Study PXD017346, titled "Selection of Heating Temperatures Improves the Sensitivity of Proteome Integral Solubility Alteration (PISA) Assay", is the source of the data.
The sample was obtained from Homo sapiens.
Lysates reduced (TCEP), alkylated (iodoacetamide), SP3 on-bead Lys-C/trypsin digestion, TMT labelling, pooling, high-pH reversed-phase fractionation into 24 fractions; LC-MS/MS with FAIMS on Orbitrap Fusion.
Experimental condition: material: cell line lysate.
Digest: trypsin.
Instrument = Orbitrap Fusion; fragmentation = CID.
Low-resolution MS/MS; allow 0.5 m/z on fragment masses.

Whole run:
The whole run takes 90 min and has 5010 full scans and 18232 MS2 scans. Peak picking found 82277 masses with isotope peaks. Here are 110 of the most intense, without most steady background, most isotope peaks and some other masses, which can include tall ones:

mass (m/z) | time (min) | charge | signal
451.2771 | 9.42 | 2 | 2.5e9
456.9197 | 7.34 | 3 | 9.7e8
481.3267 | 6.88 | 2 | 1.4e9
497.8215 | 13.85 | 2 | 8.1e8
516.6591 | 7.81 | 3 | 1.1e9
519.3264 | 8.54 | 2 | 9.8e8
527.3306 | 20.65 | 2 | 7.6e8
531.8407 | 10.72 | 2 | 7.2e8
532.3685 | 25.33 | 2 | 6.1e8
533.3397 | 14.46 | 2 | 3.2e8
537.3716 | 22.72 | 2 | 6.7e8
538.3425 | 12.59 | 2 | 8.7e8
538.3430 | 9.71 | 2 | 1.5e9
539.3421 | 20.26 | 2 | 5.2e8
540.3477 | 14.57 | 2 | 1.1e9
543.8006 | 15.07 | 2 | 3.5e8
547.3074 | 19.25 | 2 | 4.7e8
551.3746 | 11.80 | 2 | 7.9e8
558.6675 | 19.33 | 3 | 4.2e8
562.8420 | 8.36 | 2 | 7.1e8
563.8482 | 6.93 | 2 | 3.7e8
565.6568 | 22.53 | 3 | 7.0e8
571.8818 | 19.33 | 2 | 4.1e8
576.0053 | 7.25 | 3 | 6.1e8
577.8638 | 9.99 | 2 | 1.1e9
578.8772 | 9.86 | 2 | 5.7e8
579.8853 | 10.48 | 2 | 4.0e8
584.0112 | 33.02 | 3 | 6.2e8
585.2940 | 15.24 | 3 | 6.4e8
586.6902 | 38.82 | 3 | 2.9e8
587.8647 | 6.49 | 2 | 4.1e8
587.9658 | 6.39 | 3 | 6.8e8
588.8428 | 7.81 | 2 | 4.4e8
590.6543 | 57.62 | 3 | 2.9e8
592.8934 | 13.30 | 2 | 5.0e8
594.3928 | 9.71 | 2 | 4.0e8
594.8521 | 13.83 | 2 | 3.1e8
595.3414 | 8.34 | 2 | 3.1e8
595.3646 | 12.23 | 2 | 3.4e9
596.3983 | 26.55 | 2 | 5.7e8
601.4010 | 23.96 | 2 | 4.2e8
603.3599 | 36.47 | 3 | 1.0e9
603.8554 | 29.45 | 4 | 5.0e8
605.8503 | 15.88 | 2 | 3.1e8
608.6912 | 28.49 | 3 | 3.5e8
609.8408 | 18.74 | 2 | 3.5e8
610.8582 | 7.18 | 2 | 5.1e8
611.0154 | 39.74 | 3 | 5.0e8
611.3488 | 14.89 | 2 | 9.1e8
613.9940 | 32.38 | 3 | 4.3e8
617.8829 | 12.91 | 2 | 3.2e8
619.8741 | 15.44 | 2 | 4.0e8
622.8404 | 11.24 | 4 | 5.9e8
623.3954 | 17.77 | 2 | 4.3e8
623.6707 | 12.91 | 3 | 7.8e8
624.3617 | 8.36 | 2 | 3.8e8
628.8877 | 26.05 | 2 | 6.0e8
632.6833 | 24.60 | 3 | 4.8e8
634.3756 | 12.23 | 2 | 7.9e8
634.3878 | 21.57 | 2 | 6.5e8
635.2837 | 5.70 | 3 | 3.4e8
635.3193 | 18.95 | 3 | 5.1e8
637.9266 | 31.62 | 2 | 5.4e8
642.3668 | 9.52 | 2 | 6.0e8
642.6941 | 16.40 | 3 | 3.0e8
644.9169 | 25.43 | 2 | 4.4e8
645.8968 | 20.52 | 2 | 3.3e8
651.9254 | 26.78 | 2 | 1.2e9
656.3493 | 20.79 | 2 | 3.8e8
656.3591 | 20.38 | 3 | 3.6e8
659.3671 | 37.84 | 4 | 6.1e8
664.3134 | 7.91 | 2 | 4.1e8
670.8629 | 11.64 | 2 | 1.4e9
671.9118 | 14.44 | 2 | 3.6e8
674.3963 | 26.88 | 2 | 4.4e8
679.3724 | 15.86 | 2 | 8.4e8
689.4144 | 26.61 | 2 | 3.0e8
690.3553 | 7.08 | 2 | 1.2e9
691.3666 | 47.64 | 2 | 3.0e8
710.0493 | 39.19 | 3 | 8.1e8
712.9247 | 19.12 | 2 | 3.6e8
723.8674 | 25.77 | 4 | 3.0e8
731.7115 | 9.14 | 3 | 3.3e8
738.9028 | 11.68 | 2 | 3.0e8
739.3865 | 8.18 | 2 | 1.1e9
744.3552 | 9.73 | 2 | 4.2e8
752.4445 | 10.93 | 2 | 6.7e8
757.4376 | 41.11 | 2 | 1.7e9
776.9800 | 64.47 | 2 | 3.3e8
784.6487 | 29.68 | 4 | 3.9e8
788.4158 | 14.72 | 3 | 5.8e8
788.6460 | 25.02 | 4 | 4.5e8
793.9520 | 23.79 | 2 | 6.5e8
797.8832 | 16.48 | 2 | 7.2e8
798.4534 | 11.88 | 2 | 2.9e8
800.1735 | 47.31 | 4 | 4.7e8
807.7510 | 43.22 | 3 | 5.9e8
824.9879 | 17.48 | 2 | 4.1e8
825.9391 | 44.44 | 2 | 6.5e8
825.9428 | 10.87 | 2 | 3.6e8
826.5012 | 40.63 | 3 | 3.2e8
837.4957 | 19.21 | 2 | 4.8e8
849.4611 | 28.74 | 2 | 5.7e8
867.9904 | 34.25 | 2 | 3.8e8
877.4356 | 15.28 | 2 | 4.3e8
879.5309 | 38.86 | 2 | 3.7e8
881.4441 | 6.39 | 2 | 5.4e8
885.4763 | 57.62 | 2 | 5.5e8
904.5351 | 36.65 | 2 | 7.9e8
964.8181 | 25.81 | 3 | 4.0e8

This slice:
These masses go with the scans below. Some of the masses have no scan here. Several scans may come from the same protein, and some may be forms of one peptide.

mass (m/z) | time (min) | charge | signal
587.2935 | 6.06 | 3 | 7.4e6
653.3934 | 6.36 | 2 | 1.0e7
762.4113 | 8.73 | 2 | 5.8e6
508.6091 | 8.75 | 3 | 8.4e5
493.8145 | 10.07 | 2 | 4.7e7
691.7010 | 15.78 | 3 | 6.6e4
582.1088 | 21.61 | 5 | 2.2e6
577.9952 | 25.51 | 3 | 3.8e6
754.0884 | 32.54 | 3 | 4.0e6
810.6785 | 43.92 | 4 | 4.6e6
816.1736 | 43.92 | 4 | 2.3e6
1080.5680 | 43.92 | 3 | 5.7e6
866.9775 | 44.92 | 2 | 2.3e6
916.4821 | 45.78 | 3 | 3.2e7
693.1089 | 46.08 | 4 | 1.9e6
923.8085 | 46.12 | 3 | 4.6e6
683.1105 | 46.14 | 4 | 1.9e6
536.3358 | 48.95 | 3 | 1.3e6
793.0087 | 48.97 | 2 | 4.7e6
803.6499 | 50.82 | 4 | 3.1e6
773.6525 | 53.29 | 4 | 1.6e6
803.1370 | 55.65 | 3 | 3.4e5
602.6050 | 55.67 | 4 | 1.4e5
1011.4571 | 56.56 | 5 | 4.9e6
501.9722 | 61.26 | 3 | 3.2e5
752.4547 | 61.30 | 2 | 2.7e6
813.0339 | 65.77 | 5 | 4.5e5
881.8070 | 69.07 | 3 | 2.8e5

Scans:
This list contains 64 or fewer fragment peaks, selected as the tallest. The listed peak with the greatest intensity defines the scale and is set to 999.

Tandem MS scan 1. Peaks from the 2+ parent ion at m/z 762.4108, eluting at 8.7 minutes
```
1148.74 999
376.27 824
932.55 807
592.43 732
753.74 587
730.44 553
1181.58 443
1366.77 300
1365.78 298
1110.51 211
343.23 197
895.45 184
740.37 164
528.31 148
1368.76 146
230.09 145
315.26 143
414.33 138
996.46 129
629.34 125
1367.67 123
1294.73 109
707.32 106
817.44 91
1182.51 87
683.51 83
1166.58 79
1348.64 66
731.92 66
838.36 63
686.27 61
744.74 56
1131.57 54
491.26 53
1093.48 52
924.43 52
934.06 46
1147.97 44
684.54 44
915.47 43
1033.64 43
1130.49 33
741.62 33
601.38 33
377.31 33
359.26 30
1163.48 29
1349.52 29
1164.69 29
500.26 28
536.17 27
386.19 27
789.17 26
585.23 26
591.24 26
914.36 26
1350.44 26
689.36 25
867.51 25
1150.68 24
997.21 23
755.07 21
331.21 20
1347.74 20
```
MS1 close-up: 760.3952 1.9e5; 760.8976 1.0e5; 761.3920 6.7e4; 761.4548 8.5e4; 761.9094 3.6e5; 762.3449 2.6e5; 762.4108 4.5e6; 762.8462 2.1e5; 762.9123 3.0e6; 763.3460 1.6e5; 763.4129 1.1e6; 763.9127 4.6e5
First choice: [TMT6plex]-IANTGMDTDK[TMT6plex]
Confidence in the match: 99%
Fragment assignments: {"a1": 315.26, "b1": 343.23, "y1-NH3": 359.26, "y1": 376.27, "y1 isotope": 377.31, "a2": 386.19, "b2": 414.33, "y2": 491.26, "a3": 500.26, "b3": 528.31, "y9^2": 591.24, "y3": 592.43, "a4": 601.38, "b4": 629.34, "b5": 686.27, "y4-H2O": 689.36, "y4": 707.32, "parent-H2O^2": 753.74, "b6": 817.44, "y5": 838.36, "y6": 895.45, "b7-H2O": 914.36, "b7-NH3": 915.47, "b7": 932.55, "y7": 996.46, "b8": 1033.64, "y8-NH3": 1093.48, "y8": 1110.51, "b9-H2O": 1130.49, "b9-NH3": 1131.57, "y9-H2O": 1163.48, "y9": 1181.58, "y9 isotope": 1182.51}

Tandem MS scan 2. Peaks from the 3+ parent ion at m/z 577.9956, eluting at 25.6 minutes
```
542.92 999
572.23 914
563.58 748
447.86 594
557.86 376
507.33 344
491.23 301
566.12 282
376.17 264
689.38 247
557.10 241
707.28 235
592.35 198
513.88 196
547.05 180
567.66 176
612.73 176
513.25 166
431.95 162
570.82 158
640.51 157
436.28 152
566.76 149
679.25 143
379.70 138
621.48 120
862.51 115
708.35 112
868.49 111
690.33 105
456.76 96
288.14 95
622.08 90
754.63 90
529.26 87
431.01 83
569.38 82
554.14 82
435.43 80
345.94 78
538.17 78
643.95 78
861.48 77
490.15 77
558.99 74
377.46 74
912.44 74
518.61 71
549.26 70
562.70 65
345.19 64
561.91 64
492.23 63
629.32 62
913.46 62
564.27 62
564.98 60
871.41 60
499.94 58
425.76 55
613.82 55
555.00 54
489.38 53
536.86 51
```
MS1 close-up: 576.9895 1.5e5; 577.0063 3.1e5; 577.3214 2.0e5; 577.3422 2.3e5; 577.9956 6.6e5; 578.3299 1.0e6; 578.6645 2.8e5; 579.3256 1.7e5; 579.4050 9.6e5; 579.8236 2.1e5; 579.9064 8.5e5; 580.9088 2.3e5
Compared with scan 1, the neutral mass is about 208.16 Da heavier. Recurring here: scan 1's y1, y2, y3 and y4.
First choice: [TMT6plex]-ILIANT[Dehydrated]GMDTDK[TMT6plex]
Confidence in the match: 70%
Other candidates: [TMT6plex]-ILIANTGMD[Dehydrated]TDK[TMT6plex] (confidence 5%)
The doubt is over which residue is modified.
Fragment assignments for the first candidate: {"y1": 376.17, "b7^2": 447.86, "y2": 491.23, "y2 isotope": 492.23, "b8^2": 513.25, "y8^2": 547.05, "b3": 569.38, "b9^2": 570.82, "parent-H2O^3": 572.23, "y3": 592.35, "b10^2": 621.48, "b4": 640.51, "b11^2": 679.25, "y4": 707.28, "y4 isotope": 708.35}

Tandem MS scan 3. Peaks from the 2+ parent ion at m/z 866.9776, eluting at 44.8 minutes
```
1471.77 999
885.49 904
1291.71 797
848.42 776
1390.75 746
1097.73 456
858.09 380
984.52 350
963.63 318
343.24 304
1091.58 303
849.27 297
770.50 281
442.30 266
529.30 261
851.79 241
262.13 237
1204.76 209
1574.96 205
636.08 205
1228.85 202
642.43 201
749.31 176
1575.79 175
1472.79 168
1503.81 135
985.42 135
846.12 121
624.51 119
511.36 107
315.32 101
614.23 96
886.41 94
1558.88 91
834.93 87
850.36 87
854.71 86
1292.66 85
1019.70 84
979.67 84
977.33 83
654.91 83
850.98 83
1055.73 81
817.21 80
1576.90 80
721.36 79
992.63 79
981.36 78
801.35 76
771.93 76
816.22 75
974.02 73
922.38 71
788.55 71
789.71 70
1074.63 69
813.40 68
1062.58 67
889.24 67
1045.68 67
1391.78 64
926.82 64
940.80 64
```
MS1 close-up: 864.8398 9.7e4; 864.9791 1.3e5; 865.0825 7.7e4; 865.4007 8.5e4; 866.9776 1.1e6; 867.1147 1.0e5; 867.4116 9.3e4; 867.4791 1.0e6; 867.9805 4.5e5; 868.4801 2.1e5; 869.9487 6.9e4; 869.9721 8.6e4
First choice: [TMT6plex]-IVSLQDVLMQDSR
Confidence in the match: 99%
Fragment assignments: {"y2": 262.13, "a1": 315.32, "b1": 343.24, "b2": 442.30, "b3-H2O": 511.36, "b3": 529.30, "b4-H2O": 624.51, "b4": 642.43, "y6": 749.31, "b5": 770.50, "y7": 848.42, "y7 isotope": 849.27, "parent-H2O^2": 858.09, "b6": 885.49, "b6 isotope": 886.41, "y8": 963.63, "b7": 984.52, "b7 isotope": 985.42, "y9": 1091.58, "b8": 1097.73, "y10": 1204.76, "b9": 1228.85, "y11": 1291.71, "y11 isotope": 1292.66, "y12": 1390.75, "y12 isotope": 1391.78, "b11": 1471.77, "b11 isotope": 1472.79, "b12": 1558.88}

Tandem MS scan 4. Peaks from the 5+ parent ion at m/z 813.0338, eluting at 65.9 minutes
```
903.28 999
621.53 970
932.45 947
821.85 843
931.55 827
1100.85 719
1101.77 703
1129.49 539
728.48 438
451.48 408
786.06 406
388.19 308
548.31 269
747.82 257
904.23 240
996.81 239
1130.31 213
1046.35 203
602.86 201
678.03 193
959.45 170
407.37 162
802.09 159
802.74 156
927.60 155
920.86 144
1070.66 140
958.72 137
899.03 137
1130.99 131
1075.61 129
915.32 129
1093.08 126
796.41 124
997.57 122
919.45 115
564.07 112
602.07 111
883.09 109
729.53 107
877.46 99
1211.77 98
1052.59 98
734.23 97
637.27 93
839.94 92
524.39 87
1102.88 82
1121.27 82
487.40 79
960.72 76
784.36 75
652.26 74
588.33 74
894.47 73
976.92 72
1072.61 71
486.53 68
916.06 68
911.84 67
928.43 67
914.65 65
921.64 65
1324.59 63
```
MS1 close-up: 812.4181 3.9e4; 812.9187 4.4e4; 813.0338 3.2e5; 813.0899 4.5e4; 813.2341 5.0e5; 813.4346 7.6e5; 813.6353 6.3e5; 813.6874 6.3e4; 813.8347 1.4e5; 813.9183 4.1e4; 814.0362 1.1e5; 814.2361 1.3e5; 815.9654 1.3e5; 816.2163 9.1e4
First choice: [TMT6plex]-LNSK[TMT6plex]PQDLTDAYGPPSNFLEIDIFNPQTVGVGR
Confidence in the match: 99%
Fragment assignments: {"y4": 388.19, "y8^2": 407.37, "b4^2": 451.48, "y5": 487.40, "b6^2": 564.07, "y6": 588.33, "b7^2": 621.53, "b8^2": 678.03, "b9^2": 728.48, "b10^2": 786.06, "y8-NH3": 796.41, "b11^2": 821.85, "y16^2 or b12^2": 903.28, "y9": 927.60, "y9 isotope": 928.43, "b13^2": 931.55, "y20^2": 1100.85, "b17^2 or y21^2": 1129.49}

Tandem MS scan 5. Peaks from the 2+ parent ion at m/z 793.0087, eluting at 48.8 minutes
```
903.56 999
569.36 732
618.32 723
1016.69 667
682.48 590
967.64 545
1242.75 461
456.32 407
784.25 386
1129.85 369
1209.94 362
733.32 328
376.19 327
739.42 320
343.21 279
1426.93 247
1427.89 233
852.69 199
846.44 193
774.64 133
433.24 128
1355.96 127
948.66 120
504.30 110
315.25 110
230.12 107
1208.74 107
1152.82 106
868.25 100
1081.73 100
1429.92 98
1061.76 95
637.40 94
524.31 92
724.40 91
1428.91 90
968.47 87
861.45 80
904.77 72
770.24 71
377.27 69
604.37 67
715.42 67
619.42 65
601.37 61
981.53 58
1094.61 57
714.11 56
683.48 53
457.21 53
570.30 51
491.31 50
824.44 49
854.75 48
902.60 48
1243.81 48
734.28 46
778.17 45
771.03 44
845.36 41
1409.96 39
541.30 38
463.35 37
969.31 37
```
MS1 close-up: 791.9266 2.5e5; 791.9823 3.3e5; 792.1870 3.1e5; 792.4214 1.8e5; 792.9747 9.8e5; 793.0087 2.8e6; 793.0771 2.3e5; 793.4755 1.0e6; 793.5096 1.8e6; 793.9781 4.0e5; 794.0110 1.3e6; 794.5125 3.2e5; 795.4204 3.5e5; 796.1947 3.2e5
First choice: [TMT6plex]-ILLLGLDNAGK[TMT6plex]
Confidence in the match: 85%
Other candidates: [TMT6plex]-ILILGLDNAGK[TMT6plex] (confidence 15%)
The I/L forms fit the peaks equally well.
Fragment assignments for the first candidate: {"a1": 315.25, "b1": 343.21, "y1": 376.19, "y1 isotope": 377.27, "y2": 433.24, "b2": 456.32, "b2 isotope": 457.21, "y3": 504.30, "a3": 541.30, "b3": 569.36, "b3 isotope": 570.30, "y4-NH3": 601.37, "y4": 618.32, "y4 isotope": 619.42, "b4": 682.48, "b4 isotope": 683.48, "y5-H2O": 715.42, "y5": 733.32, "y5 isotope": 734.28, "b5": 739.42, "parent-H2O^2": 784.25, "y6": 846.44, "b6": 852.69, "y7": 903.56, "b7": 967.64, "b7 isotope": 968.47, "y8": 1016.69, "b8": 1081.73, "y9": 1129.85, "b9": 1152.82, "y10": 1242.75, "y10 isotope": 1243.81}

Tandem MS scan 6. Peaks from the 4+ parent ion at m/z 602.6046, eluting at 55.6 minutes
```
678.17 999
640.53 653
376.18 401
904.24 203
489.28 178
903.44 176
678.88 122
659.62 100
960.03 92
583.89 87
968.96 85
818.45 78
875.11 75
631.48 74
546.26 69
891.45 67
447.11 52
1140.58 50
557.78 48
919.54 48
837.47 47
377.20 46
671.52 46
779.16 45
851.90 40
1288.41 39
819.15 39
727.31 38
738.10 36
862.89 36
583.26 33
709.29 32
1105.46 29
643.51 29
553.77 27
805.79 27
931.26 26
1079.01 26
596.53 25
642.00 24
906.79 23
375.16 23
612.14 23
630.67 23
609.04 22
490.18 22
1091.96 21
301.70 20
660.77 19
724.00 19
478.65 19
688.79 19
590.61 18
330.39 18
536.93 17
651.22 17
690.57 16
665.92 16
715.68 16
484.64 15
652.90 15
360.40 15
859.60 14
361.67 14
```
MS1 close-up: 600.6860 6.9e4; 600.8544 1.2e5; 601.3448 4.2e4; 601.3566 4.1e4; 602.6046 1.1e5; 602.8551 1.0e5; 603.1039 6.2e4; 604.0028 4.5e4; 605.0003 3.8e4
First choice: [TMT6plex]-ALSC[Carbamidomethyl]LGPTHMGPLALGILK[TMT6plex]
Confidence in the match: 99%
Fragment assignments: {"y3^2": 301.70, "y1": 376.18, "y1 isotope": 377.20, "y2": 489.28, "y2 isotope": 490.18, "b9^2": 583.89, "b10-H2O^2": 640.53, "y4 or y17-H2O^3": 659.62, "b11^2": 678.17, "b14^2": 818.45, "b15^2": 875.11, "b16^2": 903.44, "b17^2": 960.03}

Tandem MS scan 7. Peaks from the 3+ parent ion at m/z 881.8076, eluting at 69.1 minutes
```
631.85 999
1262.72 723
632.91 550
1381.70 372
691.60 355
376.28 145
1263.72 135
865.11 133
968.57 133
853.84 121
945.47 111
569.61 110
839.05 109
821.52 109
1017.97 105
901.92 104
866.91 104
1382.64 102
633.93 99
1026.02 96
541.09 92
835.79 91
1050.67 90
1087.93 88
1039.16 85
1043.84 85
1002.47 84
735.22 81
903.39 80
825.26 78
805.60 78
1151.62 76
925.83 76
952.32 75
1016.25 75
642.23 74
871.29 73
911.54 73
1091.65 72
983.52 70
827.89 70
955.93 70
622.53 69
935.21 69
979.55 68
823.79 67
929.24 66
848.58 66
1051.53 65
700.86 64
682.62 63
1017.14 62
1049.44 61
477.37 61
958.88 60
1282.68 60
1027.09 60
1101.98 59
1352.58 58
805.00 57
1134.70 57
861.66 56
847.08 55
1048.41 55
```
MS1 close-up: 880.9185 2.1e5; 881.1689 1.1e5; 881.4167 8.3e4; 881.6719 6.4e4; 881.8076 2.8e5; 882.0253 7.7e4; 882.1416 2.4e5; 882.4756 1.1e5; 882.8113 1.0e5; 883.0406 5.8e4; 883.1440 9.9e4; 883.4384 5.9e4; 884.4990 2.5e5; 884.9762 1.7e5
First choice: [TMT6plex]-WLYLFEGSGVPYGPINNMK[TMT6plex]
Confidence in the match: 99%
Fragment assignments: {"y1": 376.28, "y9^2": 631.85, "b10^2": 691.60, "y4": 735.22, "b4": 805.60, "b12^2": 821.52, "y5": 848.58, "y6": 945.47, "y7": 1002.47, "b18^2": 1134.70, "y9": 1262.72, "y9 isotope": 1263.72, "b9": 1282.68, "b10": 1381.70, "b10 isotope": 1382.64}

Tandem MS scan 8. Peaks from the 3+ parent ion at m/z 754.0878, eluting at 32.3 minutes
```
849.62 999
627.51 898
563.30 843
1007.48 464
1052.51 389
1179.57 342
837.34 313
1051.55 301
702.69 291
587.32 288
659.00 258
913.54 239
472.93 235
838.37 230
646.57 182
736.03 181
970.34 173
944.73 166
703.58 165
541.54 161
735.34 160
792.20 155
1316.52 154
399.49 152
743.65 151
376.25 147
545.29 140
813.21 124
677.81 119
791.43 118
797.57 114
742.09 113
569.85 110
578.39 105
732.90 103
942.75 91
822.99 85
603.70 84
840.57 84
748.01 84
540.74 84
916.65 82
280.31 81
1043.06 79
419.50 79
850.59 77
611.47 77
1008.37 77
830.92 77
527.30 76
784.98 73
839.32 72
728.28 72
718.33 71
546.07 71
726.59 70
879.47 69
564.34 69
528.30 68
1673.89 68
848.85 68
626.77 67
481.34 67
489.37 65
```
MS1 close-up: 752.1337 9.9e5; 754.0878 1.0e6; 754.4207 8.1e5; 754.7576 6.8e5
First choice: [TMT6plex]-K[TMT6plex]PLFHGDSEIDQLFR
Confidence in the match: 99%
Fragment assignments: {"b3^2": 399.49, "b4^2": 472.93, "b5^2": 541.54, "y4-H2O": 545.29, "y4": 563.30, "y4 isotope": 564.34, "b6^2": 569.85, "b1": 587.32, "b7^2": 627.51, "y11^2": 659.00, "b9-H2O^2": 726.59, "b9^2": 735.34, "parent-H2O^3": 748.01, "y6": 791.43, "b10^2": 792.20, "b3": 797.57, "y14^2": 837.34, "b11-H2O^2": 840.57, "b11^2": 849.62, "b12^2": 913.54, "a4": 916.65, "b4": 944.73, "b13^2": 970.34, "y8": 1007.48, "y8 isotope": 1008.37, "y10": 1179.57, "y11": 1316.52, "y14": 1673.89}

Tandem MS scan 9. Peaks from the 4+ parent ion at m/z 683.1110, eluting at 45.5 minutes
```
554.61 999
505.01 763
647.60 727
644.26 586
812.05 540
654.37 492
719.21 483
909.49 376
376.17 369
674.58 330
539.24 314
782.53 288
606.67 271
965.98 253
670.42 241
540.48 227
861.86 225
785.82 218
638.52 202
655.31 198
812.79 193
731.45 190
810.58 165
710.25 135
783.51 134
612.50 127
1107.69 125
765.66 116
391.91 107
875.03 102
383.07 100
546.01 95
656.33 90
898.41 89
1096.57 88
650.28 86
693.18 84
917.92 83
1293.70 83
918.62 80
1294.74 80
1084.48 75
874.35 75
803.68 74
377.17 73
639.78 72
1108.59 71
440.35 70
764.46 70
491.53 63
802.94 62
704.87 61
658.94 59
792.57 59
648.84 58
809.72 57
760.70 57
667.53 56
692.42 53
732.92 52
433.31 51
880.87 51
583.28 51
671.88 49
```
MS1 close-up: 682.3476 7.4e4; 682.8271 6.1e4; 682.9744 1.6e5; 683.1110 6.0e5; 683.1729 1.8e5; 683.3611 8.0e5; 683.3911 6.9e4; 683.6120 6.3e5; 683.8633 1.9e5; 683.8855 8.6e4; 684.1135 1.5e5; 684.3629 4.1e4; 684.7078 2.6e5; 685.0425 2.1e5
First choice: [TMT6plex]-ALGT[Dehydrated]PNNEVWPEVESLQDYK[TMT6plex]
Confidence in the match: 70%
Other candidates: [TMT6plex]-ALGTPNNE[Dehydrated]VWPEVESLQDYK[TMT6plex] (confidence 10%)
The doubt is over which residue is modified.
Fragment assignments for the first candidate: {"y1": 376.17, "y1 isotope": 377.17, "y4^2": 391.91, "b8^2": 505.01, "y2": 539.24, "b9^2 or b4": 554.61, "b10-H2O^2": 638.52, "b10^2": 647.60, "y3": 654.37, "y3 isotope": 655.31, "y9^2": 670.42, "y10^2": 719.21, "b12^2": 760.70, "y4-H2O": 764.46, "y4": 782.53, "y4 isotope": 783.51, "y11-H2O^2": 802.94, "y11^2": 812.05, "y12^2": 861.86, "b14^2": 874.35, "b15^2": 917.92, "b9": 1107.69, "b9 isotope": 1108.59, "b10": 1293.70, "b10 isotope": 1294.74}

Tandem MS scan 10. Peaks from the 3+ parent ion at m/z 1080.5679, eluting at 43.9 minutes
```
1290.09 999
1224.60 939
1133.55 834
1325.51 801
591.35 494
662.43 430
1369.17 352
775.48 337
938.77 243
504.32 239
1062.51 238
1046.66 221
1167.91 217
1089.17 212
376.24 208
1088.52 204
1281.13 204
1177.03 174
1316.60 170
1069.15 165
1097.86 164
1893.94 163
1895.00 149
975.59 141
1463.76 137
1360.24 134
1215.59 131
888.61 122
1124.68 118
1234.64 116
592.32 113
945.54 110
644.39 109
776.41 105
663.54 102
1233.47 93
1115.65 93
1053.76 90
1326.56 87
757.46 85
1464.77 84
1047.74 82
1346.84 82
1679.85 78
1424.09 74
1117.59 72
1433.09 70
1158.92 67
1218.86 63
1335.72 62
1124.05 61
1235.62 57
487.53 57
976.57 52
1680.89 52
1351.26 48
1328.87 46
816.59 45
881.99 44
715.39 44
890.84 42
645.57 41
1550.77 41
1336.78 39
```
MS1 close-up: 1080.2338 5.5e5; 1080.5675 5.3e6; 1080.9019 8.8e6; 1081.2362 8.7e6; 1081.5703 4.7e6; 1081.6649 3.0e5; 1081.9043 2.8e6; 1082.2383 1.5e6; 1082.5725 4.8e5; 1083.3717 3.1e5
First choice: [TMT6plex]-EQLDTETSTTQSETIQTAASLLASQK[TMT6plex]
Confidence in the match: 99%
Fragment assignments: {"y1": 376.24, "y2": 504.32, "y3": 591.35, "y3 isotope": 592.32, "y4-H2O": 644.39, "y4-H2O isotope": 645.57, "y4": 662.43, "y4 isotope": 663.54, "b4": 715.39, "y5-H2O": 757.46, "y5": 775.48, "y5 isotope": 776.41, "b5": 816.59, "b14-H2O^2": 881.99, "y6": 888.61, "b14^2": 890.84, "b6": 945.54, "y7": 975.59, "y7 isotope": 976.57, "y8": 1046.66, "y8 isotope": 1047.74, "b17^2": 1062.51, "b18-H2O^2 or y19-H2O^2": 1088.52, "y19^2 or b18^2": 1097.86, "y9": 1117.59, "b19-H2O^2": 1124.05, "b8": 1133.55, "b20^2": 1177.03, "y10": 1218.86, "b21-H2O^2": 1224.60, "b21^2": 1233.47, "b9": 1234.64, "b9 isotope": 1235.62, "b22-H2O^2 or b22-NH3^2": 1281.13, "b22^2": 1290.09, "b23^2": 1325.51, "y11-H2O": 1328.87, "b10": 1335.72, "b10 isotope": 1336.78, "y11": 1346.84, "b24^2": 1369.17, "b11": 1463.76, "b11 isotope": 1464.77, "b12": 1550.77, "b13": 1679.85, "b13 isotope": 1680.89, "b15": 1893.94, "b15 isotope": 1895.00}

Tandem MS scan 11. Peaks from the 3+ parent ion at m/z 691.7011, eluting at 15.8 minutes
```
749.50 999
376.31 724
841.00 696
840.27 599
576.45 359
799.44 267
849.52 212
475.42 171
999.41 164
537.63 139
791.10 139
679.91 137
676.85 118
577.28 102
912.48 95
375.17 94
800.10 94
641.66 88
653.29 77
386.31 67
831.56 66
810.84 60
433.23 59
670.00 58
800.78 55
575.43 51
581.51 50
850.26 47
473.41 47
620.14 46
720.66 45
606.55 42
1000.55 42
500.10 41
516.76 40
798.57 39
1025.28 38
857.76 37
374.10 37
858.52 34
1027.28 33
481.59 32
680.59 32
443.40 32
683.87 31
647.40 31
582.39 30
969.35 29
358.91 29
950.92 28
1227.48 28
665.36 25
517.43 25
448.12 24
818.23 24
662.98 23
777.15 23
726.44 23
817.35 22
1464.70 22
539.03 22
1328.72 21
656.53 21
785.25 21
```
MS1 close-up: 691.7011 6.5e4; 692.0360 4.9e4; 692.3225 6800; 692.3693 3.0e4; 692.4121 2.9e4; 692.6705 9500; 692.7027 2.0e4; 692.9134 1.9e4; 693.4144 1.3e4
First choice: [TMT6plex]-ENPPMNSPC[Carbamidomethyl]QITVK[TMT6plex]
Confidence in the match: 99%
Fragment assignments: {"y1": 376.31, "b2": 473.41, "y2": 475.42, "y7^2": 537.63, "y3": 576.45, "y3 isotope": 577.28, "y8^2": 581.51, "b10-H2O^2": 683.87, "b11^2": 749.50, "b12-H2O^2": 791.10, "b5": 798.57, "b12^2": 800.10, "b13-H2O^2": 840.27, "b6": 912.48, "b7": 999.41, "b7 isotope": 1000.55}

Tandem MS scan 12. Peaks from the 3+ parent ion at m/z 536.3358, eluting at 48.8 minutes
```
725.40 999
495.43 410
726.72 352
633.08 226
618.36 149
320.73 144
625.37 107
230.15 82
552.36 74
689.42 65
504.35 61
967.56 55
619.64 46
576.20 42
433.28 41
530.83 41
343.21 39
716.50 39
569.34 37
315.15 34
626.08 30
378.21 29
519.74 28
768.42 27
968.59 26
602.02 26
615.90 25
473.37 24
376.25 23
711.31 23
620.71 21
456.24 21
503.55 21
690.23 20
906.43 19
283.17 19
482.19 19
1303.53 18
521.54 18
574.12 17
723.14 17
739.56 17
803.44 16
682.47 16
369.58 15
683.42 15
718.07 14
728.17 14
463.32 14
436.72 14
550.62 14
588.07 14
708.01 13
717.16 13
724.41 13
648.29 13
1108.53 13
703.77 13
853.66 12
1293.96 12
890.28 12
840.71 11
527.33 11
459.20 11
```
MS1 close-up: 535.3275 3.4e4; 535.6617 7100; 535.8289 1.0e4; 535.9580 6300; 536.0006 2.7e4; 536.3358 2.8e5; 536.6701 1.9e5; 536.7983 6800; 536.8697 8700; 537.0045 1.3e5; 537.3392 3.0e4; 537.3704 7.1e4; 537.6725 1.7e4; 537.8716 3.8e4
Compared with scan 5, the neutral mass is about 21.98 Da heavier. Recurring here: that scan's b1, b2, b3, b5, y1, y2, y3 and y4.
First choice: [TMT6plex]-ILLLGLDNAGK[TMT6plex], carrying a sodium ion in place of a proton (+21.982 Da) at an undetermined site
Confidence in the match: 80%
Other candidates: [TMT6plex]-ILILGLDNAGK[TMT6plex], carrying a sodium ion in place of a proton (+21.982 Da) at an undetermined site (confidence 5%)
The I/L forms fit the peaks equally well.
Fragment assignments for the first candidate: {"a1": 315.15, "b1": 343.21, "y1": 376.25, "y5^2": 378.21, "y2": 433.28, "b2": 456.24, "b7^2": 495.43, "y3": 504.35, "y8^2": 519.74, "b3": 569.34, "y9^2": 576.20, "y4": 618.36, "y10^2": 633.08, "b5": 739.56}

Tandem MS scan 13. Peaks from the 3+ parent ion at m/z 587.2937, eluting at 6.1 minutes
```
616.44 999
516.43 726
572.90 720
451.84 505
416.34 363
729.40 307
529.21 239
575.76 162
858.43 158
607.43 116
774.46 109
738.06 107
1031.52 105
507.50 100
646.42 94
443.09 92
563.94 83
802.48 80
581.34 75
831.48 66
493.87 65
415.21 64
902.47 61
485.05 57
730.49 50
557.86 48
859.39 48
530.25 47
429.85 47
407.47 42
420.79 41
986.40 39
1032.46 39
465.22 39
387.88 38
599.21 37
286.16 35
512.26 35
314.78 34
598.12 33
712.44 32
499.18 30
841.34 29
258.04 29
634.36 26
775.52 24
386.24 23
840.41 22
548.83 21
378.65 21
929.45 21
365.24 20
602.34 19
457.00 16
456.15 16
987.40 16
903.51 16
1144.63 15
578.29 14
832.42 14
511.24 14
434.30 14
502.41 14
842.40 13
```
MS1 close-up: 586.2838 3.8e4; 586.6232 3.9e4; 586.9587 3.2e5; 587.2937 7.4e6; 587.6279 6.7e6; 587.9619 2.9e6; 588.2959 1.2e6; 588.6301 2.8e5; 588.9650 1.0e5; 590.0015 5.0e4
First choice: [TMT6plex]-SVTEQGAELSNEE[Dehydrated]R
Confidence in the match: 75%
Other candidates: [TMT6plex]-SVTEQGAELSNE[Dehydrated]ER (confidence 5%)
The doubt is over which residue is modified.
Fragment assignments for the first candidate: {"y2": 286.16, "y6^2": 365.24, "y3": 415.21, "b2": 416.34, "y7^2": 429.85, "b7^2": 451.84, "y8^2": 465.22, "y9^2": 493.87, "b8-H2O^2": 507.50, "y4-NH3": 512.26, "b8^2": 516.43, "y4": 529.21, "y4 isotope": 530.25, "y10-H2O^2": 548.83, "y10^2": 557.86, "b9-H2O^2": 563.94, "b9^2": 572.90, "b10-H2O^2": 607.43, "b10^2 or y5": 616.44, "b4": 646.42, "y6-NH3": 712.44, "y6": 729.40, "y6 isotope": 730.49, "b12^2": 738.06, "b5": 774.46, "b5 isotope": 775.52, "b6": 831.48, "b6 isotope": 832.42, "y7-H2O": 840.41, "y7": 858.43, "y7 isotope": 859.39, "b7": 902.47, "b7 isotope": 903.51, "y8": 929.45, "y9": 986.40, "y9 isotope": 987.40, "b8": 1031.52, "b8 isotope": 1032.46, "b9": 1144.63}

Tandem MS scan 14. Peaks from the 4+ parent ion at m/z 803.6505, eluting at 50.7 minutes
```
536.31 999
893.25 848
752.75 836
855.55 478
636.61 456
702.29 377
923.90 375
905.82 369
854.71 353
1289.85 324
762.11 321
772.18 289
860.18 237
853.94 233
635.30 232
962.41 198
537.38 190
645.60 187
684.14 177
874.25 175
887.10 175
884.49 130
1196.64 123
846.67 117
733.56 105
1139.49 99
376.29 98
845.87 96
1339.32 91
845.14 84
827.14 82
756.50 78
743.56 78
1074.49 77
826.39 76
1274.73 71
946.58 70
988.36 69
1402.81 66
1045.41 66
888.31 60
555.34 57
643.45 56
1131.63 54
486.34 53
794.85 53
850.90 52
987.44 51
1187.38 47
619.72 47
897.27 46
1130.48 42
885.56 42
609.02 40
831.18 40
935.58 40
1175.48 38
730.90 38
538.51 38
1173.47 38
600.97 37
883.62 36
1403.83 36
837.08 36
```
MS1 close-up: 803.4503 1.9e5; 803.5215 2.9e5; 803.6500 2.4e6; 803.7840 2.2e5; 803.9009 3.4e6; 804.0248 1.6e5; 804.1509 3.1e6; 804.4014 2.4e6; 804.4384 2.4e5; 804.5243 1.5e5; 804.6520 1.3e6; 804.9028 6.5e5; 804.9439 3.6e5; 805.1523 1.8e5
First choice: [TMT6plex]-VWQIQSC[Carbamidomethyl]SALTGEGVQDGMNWVC[Carbamidomethyl]K[TMT6plex]
Confidence in the match: 99%
Fragment assignments: {"y1": 376.29, "y2": 536.31, "y2 isotope": 537.38, "y3": 635.30, "b3": 643.45, "b9^2": 645.60, "y9^2": 684.14, "y10^2": 733.56, "b4": 756.50, "y11^2": 762.11, "b12-H2O^2": 772.18, "y12^2": 826.39, "b13^2 or y13-H2O^2": 845.87, "y13^2": 854.71, "b14^2": 874.25, "b5": 884.49, "b5 isotope": 885.56, "y14^2": 905.82, "b15^2": 923.90, "y5": 935.58, "y15^2": 962.41, "b16^2": 987.44, "b7": 1131.63, "b19^2": 1139.49, "b10": 1402.81, "b10 isotope": 1403.83}

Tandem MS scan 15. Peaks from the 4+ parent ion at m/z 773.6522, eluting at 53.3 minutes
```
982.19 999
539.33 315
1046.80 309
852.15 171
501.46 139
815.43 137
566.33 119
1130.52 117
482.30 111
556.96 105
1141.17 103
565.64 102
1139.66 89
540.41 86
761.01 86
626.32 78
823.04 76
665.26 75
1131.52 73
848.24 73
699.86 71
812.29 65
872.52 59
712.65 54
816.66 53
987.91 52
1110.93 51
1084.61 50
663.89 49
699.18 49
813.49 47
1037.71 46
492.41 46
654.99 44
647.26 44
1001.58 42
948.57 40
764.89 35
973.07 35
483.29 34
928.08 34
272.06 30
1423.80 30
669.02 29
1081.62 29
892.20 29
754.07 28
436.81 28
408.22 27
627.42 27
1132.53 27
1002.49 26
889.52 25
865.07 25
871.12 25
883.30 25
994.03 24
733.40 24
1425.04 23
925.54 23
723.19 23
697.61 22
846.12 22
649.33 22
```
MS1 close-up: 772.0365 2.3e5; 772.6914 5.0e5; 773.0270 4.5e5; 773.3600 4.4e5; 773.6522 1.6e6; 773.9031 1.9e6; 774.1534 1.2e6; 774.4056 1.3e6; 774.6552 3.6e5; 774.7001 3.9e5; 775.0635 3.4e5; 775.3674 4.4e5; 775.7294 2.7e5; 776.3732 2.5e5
First choice: [TMT6plex]-ASSDGPAGEEPVAGQEALTLGLWSGPLPR
Confidence in the match: 99%
Fragment assignments: {"y4": 482.30, "y4 isotope": 483.29, "b9^2": 501.46, "y5": 539.33, "y5 isotope": 540.41, "y6": 626.32, "y6 isotope": 627.42, "b5": 647.26, "b7": 815.43, "b8": 872.52, "y8": 925.54, "b18^2": 948.57, "b9": 1001.58, "b9 isotope": 1002.49, "b10": 1130.52}

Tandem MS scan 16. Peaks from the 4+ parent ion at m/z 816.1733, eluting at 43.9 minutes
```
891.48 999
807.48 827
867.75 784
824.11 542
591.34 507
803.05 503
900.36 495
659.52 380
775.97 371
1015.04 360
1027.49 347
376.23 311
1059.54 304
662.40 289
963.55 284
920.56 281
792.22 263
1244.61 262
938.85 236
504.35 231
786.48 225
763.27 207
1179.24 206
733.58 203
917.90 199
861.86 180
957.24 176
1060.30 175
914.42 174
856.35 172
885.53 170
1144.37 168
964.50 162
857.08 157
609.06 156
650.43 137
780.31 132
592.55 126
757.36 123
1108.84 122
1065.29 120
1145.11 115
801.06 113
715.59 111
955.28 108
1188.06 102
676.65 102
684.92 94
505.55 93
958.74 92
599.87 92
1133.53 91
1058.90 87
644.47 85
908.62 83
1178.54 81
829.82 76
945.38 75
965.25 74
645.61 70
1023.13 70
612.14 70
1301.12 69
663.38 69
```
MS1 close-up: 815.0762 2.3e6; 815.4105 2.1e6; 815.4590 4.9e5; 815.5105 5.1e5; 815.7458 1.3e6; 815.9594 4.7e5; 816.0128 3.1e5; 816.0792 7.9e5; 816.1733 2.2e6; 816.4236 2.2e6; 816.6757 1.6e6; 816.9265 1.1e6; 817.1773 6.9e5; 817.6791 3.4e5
First choice: unknown

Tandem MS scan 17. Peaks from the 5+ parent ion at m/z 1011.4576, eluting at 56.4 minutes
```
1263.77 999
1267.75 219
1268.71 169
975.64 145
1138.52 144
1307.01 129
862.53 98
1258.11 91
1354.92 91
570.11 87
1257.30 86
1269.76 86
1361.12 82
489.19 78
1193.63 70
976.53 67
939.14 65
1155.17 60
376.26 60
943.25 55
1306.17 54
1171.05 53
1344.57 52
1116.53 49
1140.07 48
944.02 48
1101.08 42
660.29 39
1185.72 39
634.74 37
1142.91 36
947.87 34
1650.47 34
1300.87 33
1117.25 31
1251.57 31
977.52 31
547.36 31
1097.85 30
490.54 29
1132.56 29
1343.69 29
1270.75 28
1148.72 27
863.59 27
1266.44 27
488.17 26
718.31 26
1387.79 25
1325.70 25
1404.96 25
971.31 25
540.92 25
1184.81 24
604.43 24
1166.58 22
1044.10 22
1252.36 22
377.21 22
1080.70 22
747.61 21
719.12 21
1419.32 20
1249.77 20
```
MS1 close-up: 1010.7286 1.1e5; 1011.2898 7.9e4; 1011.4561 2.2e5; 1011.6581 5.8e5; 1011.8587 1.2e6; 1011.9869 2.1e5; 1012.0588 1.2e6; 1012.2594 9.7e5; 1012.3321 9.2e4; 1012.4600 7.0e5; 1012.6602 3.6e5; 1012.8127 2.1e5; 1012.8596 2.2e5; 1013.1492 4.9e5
First choice: [TMT6plex]-FVAISDLYEPIDDGC[Carbamidomethyl]ESQVFC[Carbamidomethyl]SC[Carbamidomethyl]SYDATTHFETTC[Carbamidomethyl]NDIK[TMT6plex]
Confidence in the match: 99%
Fragment assignments: {"y1": 376.26, "y7^2": 540.92, "b3": 547.36, "b8^2": 570.11, "y3": 604.43, "y4": 718.31, "b6": 862.53, "b6 isotope": 863.59, "b7": 975.64, "b7 isotope": 976.53, "y7": 1080.70, "b8": 1138.52, "b19^2": 1184.81, "b9-H2O": 1249.77, "y30-H2O^3 or y30-NH3^3": 1257.30, "b20^2": 1258.11, "b9": 1267.75, "b9 isotope": 1268.71, "y20^2": 1343.69}

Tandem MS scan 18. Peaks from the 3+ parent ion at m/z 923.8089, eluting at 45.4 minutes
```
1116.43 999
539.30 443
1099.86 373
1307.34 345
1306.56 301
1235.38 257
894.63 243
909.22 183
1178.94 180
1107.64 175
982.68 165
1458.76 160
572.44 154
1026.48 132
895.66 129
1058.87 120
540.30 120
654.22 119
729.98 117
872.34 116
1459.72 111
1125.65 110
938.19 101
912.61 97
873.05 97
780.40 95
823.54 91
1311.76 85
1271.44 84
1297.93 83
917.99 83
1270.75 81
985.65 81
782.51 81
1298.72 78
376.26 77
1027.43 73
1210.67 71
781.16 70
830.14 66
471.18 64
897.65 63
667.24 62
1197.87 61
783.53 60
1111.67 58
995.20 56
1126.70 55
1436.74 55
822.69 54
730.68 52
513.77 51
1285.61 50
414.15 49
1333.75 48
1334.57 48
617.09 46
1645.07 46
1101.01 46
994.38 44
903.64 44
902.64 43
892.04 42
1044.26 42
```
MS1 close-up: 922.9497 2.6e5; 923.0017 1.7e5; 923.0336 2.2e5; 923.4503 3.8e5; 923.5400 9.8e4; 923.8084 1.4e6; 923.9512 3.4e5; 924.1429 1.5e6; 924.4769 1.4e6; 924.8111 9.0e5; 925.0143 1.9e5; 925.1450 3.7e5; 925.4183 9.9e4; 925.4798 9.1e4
First choice: [TMT6plex]-ALGTPNNEVWPEVESLQDYK[TMT6plex] and a sodium ion in place of a proton (+21.982 Da), position not fixed by the fragments
Confidence in the match: 90%
Fragment assignments: {"y1": 376.26, "b2": 414.15, "b3": 471.18, "y2": 539.30, "y2 isotope": 540.30, "b4": 572.44, "y3": 654.22, "y10^2": 729.98, "b12^2": 780.40, "y4": 782.51, "b13^2": 830.14, "y12^2": 872.34, "b14^2": 894.63, "b7": 897.65, "parent-H2O^3": 917.99, "b15^2": 938.19, "y6": 982.68, "b8": 1026.48, "b8 isotope": 1027.43, "b17^2": 1058.87, "y16^2": 1099.86, "y7": 1111.67, "b18^2": 1116.43, "b9": 1125.65, "b9 isotope": 1126.70, "y18^2": 1178.94, "b19^2": 1197.87, "y8": 1210.67, "y19^2": 1235.38, "b10": 1311.76, "y10": 1458.76, "y10 isotope": 1459.72, "y11": 1645.07}

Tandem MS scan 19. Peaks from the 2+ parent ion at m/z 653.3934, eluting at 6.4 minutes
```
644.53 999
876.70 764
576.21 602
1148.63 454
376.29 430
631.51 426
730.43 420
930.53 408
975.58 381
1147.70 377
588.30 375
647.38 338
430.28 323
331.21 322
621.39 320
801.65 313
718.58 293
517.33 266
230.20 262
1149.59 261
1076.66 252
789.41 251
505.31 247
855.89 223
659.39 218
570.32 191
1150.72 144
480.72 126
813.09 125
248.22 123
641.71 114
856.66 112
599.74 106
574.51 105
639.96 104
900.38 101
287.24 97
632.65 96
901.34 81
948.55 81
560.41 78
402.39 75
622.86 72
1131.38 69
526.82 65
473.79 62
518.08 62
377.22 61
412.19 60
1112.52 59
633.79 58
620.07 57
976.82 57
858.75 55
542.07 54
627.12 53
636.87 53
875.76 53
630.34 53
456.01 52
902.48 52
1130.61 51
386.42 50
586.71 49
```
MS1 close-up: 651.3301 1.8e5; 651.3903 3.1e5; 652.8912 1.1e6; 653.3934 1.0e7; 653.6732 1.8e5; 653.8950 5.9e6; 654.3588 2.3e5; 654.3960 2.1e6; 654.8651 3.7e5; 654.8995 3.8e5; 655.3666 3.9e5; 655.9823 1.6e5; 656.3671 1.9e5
First choice: [TMT6plex]-TVSAAAAEK[TMT6plex]
Confidence in the match: 99%
Fragment assignments: {"b1": 331.21, "y1": 376.29, "y1 isotope": 377.22, "a2": 402.39, "b2-H2O": 412.19, "b2": 430.28, "y2": 505.31, "b3": 517.33, "a4": 560.41, "b4-H2O": 570.32, "y3": 576.21, "b4": 588.30, "y4-NH3": 630.34, "parent-H2O^2": 644.53, "y4": 647.38, "b5": 659.39, "y5": 718.58, "b6": 730.43, "y6": 789.41, "b8": 930.53, "y8": 975.58}

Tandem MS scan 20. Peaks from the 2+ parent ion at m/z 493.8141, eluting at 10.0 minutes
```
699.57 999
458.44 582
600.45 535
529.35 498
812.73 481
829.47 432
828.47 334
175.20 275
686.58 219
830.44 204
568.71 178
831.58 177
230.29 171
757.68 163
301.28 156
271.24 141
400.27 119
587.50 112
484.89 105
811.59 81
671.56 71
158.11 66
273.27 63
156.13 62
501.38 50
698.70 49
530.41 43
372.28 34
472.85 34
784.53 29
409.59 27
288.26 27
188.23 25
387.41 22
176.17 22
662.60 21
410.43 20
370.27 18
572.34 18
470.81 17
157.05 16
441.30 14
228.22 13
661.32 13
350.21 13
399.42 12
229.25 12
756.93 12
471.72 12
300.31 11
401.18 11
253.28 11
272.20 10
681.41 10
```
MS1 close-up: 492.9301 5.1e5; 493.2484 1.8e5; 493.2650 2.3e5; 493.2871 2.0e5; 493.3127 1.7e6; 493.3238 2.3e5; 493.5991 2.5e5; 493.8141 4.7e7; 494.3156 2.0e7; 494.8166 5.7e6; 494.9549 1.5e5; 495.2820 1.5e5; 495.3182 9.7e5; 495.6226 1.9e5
First choice: [TMT6plex]-AVEAVLR
Confidence in the match: 99%
Fragment assignments: {"y1-NH3": 158.11, "y1": 175.20, "y2-NH3": 271.24, "a1": 273.27, "y2": 288.26, "b1": 301.28, "a2": 372.28, "y3": 387.41, "b2": 400.27, "b2 isotope": 401.18, "y4": 458.44, "parent-H2O^2": 484.89, "a3": 501.38, "b3": 529.35, "b3 isotope": 530.41, "y5": 587.50, "b4": 600.45, "a5": 671.56, "y6": 686.58, "b5": 699.57, "a6": 784.53, "b6": 812.73}

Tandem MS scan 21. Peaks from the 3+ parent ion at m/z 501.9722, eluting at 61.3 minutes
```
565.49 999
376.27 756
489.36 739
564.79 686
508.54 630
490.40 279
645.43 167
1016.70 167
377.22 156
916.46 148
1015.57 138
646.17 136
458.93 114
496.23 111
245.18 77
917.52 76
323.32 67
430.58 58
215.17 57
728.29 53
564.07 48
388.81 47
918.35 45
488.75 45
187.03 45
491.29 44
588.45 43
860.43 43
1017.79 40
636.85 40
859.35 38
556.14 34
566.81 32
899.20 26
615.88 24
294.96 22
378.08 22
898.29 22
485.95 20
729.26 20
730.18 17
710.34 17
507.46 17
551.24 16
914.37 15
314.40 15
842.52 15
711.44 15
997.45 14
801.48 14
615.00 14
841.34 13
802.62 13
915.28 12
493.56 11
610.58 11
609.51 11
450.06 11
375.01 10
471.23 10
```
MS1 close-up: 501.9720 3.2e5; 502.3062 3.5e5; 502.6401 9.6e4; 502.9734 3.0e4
First choice: TLATDILMGVLK[TMT6plex]
Confidence in the match: 99%
Fragment assignments: {"b2": 215.17, "y2^2": 245.18, "y4^2": 323.32, "y1": 376.27, "y1 isotope": 377.22, "y5^2": 388.81, "b9^2": 458.93, "y2": 489.36, "y2 isotope": 490.40, "parent-H2O^3": 496.23, "b10^2": 508.54, "b11^2": 564.79, "y3": 588.45, "y4": 645.43, "b7": 728.29, "b7 isotope": 729.26, "b8": 859.35, "b9": 916.46, "b9 isotope": 917.52, "b10": 1015.57}

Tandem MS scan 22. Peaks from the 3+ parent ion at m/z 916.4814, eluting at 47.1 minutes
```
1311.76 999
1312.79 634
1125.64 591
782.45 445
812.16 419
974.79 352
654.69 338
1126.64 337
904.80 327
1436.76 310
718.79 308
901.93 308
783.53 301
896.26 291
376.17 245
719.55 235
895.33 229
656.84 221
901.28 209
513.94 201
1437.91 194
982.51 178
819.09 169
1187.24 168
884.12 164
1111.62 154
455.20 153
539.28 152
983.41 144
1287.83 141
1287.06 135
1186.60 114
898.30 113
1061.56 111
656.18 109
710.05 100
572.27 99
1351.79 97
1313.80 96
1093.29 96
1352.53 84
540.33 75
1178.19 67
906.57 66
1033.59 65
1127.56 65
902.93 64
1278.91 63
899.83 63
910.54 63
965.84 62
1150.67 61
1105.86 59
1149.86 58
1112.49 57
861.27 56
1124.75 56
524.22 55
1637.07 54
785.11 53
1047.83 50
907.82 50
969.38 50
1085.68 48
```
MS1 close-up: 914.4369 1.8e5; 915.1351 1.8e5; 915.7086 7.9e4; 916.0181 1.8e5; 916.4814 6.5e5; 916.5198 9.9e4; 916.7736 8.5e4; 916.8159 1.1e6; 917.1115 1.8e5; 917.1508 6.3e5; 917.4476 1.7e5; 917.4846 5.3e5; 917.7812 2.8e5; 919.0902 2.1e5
Compared with scan 18, this peptide measures about 21.98 Da lighter. Shared peaks include that scan's b4, b9, b10, y1, y2, y4, y6 and y7. Shifted by that mass, divided by the ion's charge: that scan's b13^2 to 819.09, b17^2 to 1047.83, b19^2 to 1186.60, y10 to 1436.76, y10^2 to 718.79.
First choice: [TMT6plex]-ALGTPNNEVWPEVESLQDYK[TMT6plex]
Confidence in the match: 99%
Fragment assignments: {"y1": 376.17, "b8^2": 513.94, "y2": 539.28, "b4": 572.27, "b10^2": 656.84, "y10-H2O^2": 710.05, "y10^2": 718.79, "y4": 782.45, "y11^2": 812.16, "b13^2": 819.09, "parent-H2O^3": 910.54, "y6": 982.51, "b17^2": 1047.83, "y7": 1111.62, "y7 isotope": 1112.49, "b9": 1125.64, "b9 isotope": 1126.64, "b19^2": 1186.60, "b10": 1311.76, "b10 isotope": 1312.79, "y10": 1436.76, "y10 isotope": 1437.91, "b13": 1637.07}

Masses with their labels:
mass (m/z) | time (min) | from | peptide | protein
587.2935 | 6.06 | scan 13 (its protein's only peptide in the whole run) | [TMT6plex]-SVTEQGAELSNEE[Dehydrated]R (uncertain) | YWHAZ, if the peptide is right (rests on one peptide)
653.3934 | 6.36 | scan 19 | [TMT6plex]-TVSAAAAEK[TMT6plex] | NUDCD3
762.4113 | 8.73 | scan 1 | [TMT6plex]-IANTGMDTDK[TMT6plex] | CCT2
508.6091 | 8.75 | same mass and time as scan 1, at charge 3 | [TMT6plex]-IANTGMDTDK[TMT6plex] | CCT2
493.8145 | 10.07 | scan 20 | [TMT6plex]-AVEAVLR | CCT2
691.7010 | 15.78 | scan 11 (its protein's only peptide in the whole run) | [TMT6plex]-ENPPMNSPC[Carbamidomethyl]QITVK[TMT6plex] | USP16 (rests on one peptide)
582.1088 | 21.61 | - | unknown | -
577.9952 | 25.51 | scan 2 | [TMT6plex]-ILIANT[Dehydrated]GMDTDK[TMT6plex] (uncertain) | CCT2, if the peptide is right
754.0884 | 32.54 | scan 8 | [TMT6plex]-K[TMT6plex]PLFHGDSEIDQLFR | CDK1
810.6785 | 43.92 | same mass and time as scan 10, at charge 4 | [TMT6plex]-EQLDTETSTTQSETIQTAASLLASQK[TMT6plex] | PAPOLA
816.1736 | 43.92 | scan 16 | unknown | -
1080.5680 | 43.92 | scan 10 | [TMT6plex]-EQLDTETSTTQSETIQTAASLLASQK[TMT6plex] | PAPOLA
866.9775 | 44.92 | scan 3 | [TMT6plex]-IVSLQDVLMQDSR | CDK1
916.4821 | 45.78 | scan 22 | [TMT6plex]-ALGTPNNEVWPEVESLQDYK[TMT6plex] | CDK1
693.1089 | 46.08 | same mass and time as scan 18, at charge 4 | [TMT6plex]-ALGTPNNEVWPEVESLQDYK[TMT6plex] plus a sodium ion in place of a proton (+21.982 Da), site not determined | CDK1
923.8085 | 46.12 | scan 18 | [TMT6plex]-ALGTPNNEVWPEVESLQDYK[TMT6plex] and a sodium ion in place of a proton (+21.982 Da), position not fixed by the fragments | CDK1
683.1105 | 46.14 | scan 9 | [TMT6plex]-ALGT[Dehydrated]PNNEVWPEVESLQDYK[TMT6plex] (uncertain) | CDK1, if the peptide is right
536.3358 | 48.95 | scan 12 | [TMT6plex]-ILLLGLDNAGK[TMT6plex] with a sodium ion in place of a proton (+21.982 Da) (unlocalised) (I or L uncertain) | ARL3 (or a close relative)
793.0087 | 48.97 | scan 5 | [TMT6plex]-ILLLGLDNAGK[TMT6plex] | ARL3 (or a close relative)
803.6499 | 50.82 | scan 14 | [TMT6plex]-VWQIQSC[Carbamidomethyl]SALTGEGVQDGMNWVC[Carbamidomethyl]K[TMT6plex] | ARL3
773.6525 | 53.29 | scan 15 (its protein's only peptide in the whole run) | [TMT6plex]-ASSDGPAGEEPVAGQEALTLGLWSGPLPR | POP1 (rests on one peptide)
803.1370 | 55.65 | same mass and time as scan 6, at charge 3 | [TMT6plex]-ALSC[Carbamidomethyl]LGPTHMGPLALGILK[TMT6plex] | BRAT1
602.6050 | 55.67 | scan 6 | [TMT6plex]-ALSC[Carbamidomethyl]LGPTHMGPLALGILK[TMT6plex] | BRAT1
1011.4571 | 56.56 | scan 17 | [TMT6plex]-FVAISDLYEPIDDGC[Carbamidomethyl]ESQVFC[Carbamidomethyl]SC[Carbamidomethyl]SYDATTHFETTC[Carbamidomethyl]NDIK[TMT6plex] | GDI1
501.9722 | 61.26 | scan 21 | TLATDILMGVLK[TMT6plex] | DHX15
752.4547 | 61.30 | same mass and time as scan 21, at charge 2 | TLATDILMGVLK[TMT6plex] | DHX15
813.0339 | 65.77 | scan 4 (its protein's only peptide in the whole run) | [TMT6plex]-LNSK[TMT6plex]PQDLTDAYGPPSNFLEIDIFNPQTVGVGR | SNX12 (rests on one peptide)
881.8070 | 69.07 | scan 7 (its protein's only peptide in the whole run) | [TMT6plex]-WLYLFEGSGVPYGPINNMK[TMT6plex] | SUGCT (rests on one peptide)

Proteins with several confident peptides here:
- Scans 1 and 20: 2 peptides of T-complex protein 1 subunit beta (CCT2, P78371). These scans cover residues 183-189 and 239-248 of its 535 residues. Scan 2 may belong here too.
- Scans 3, 8, 18 and 22: 3 peptides of Cyclin-dependent kinase 1 (CDK1, P06493). These scans cover residues 63-75, 201-215 and 219-238 of its 297 residues. Scan 9 may belong here too.
- Scans 5, 12 and 14: 2 peptides of ADP-ribosylation factor-like protein 3 (ARL3, P36405). These scans cover residues 20-30 and 152-175 of its 182 residues. 1 of the peptides could also come from a close relative.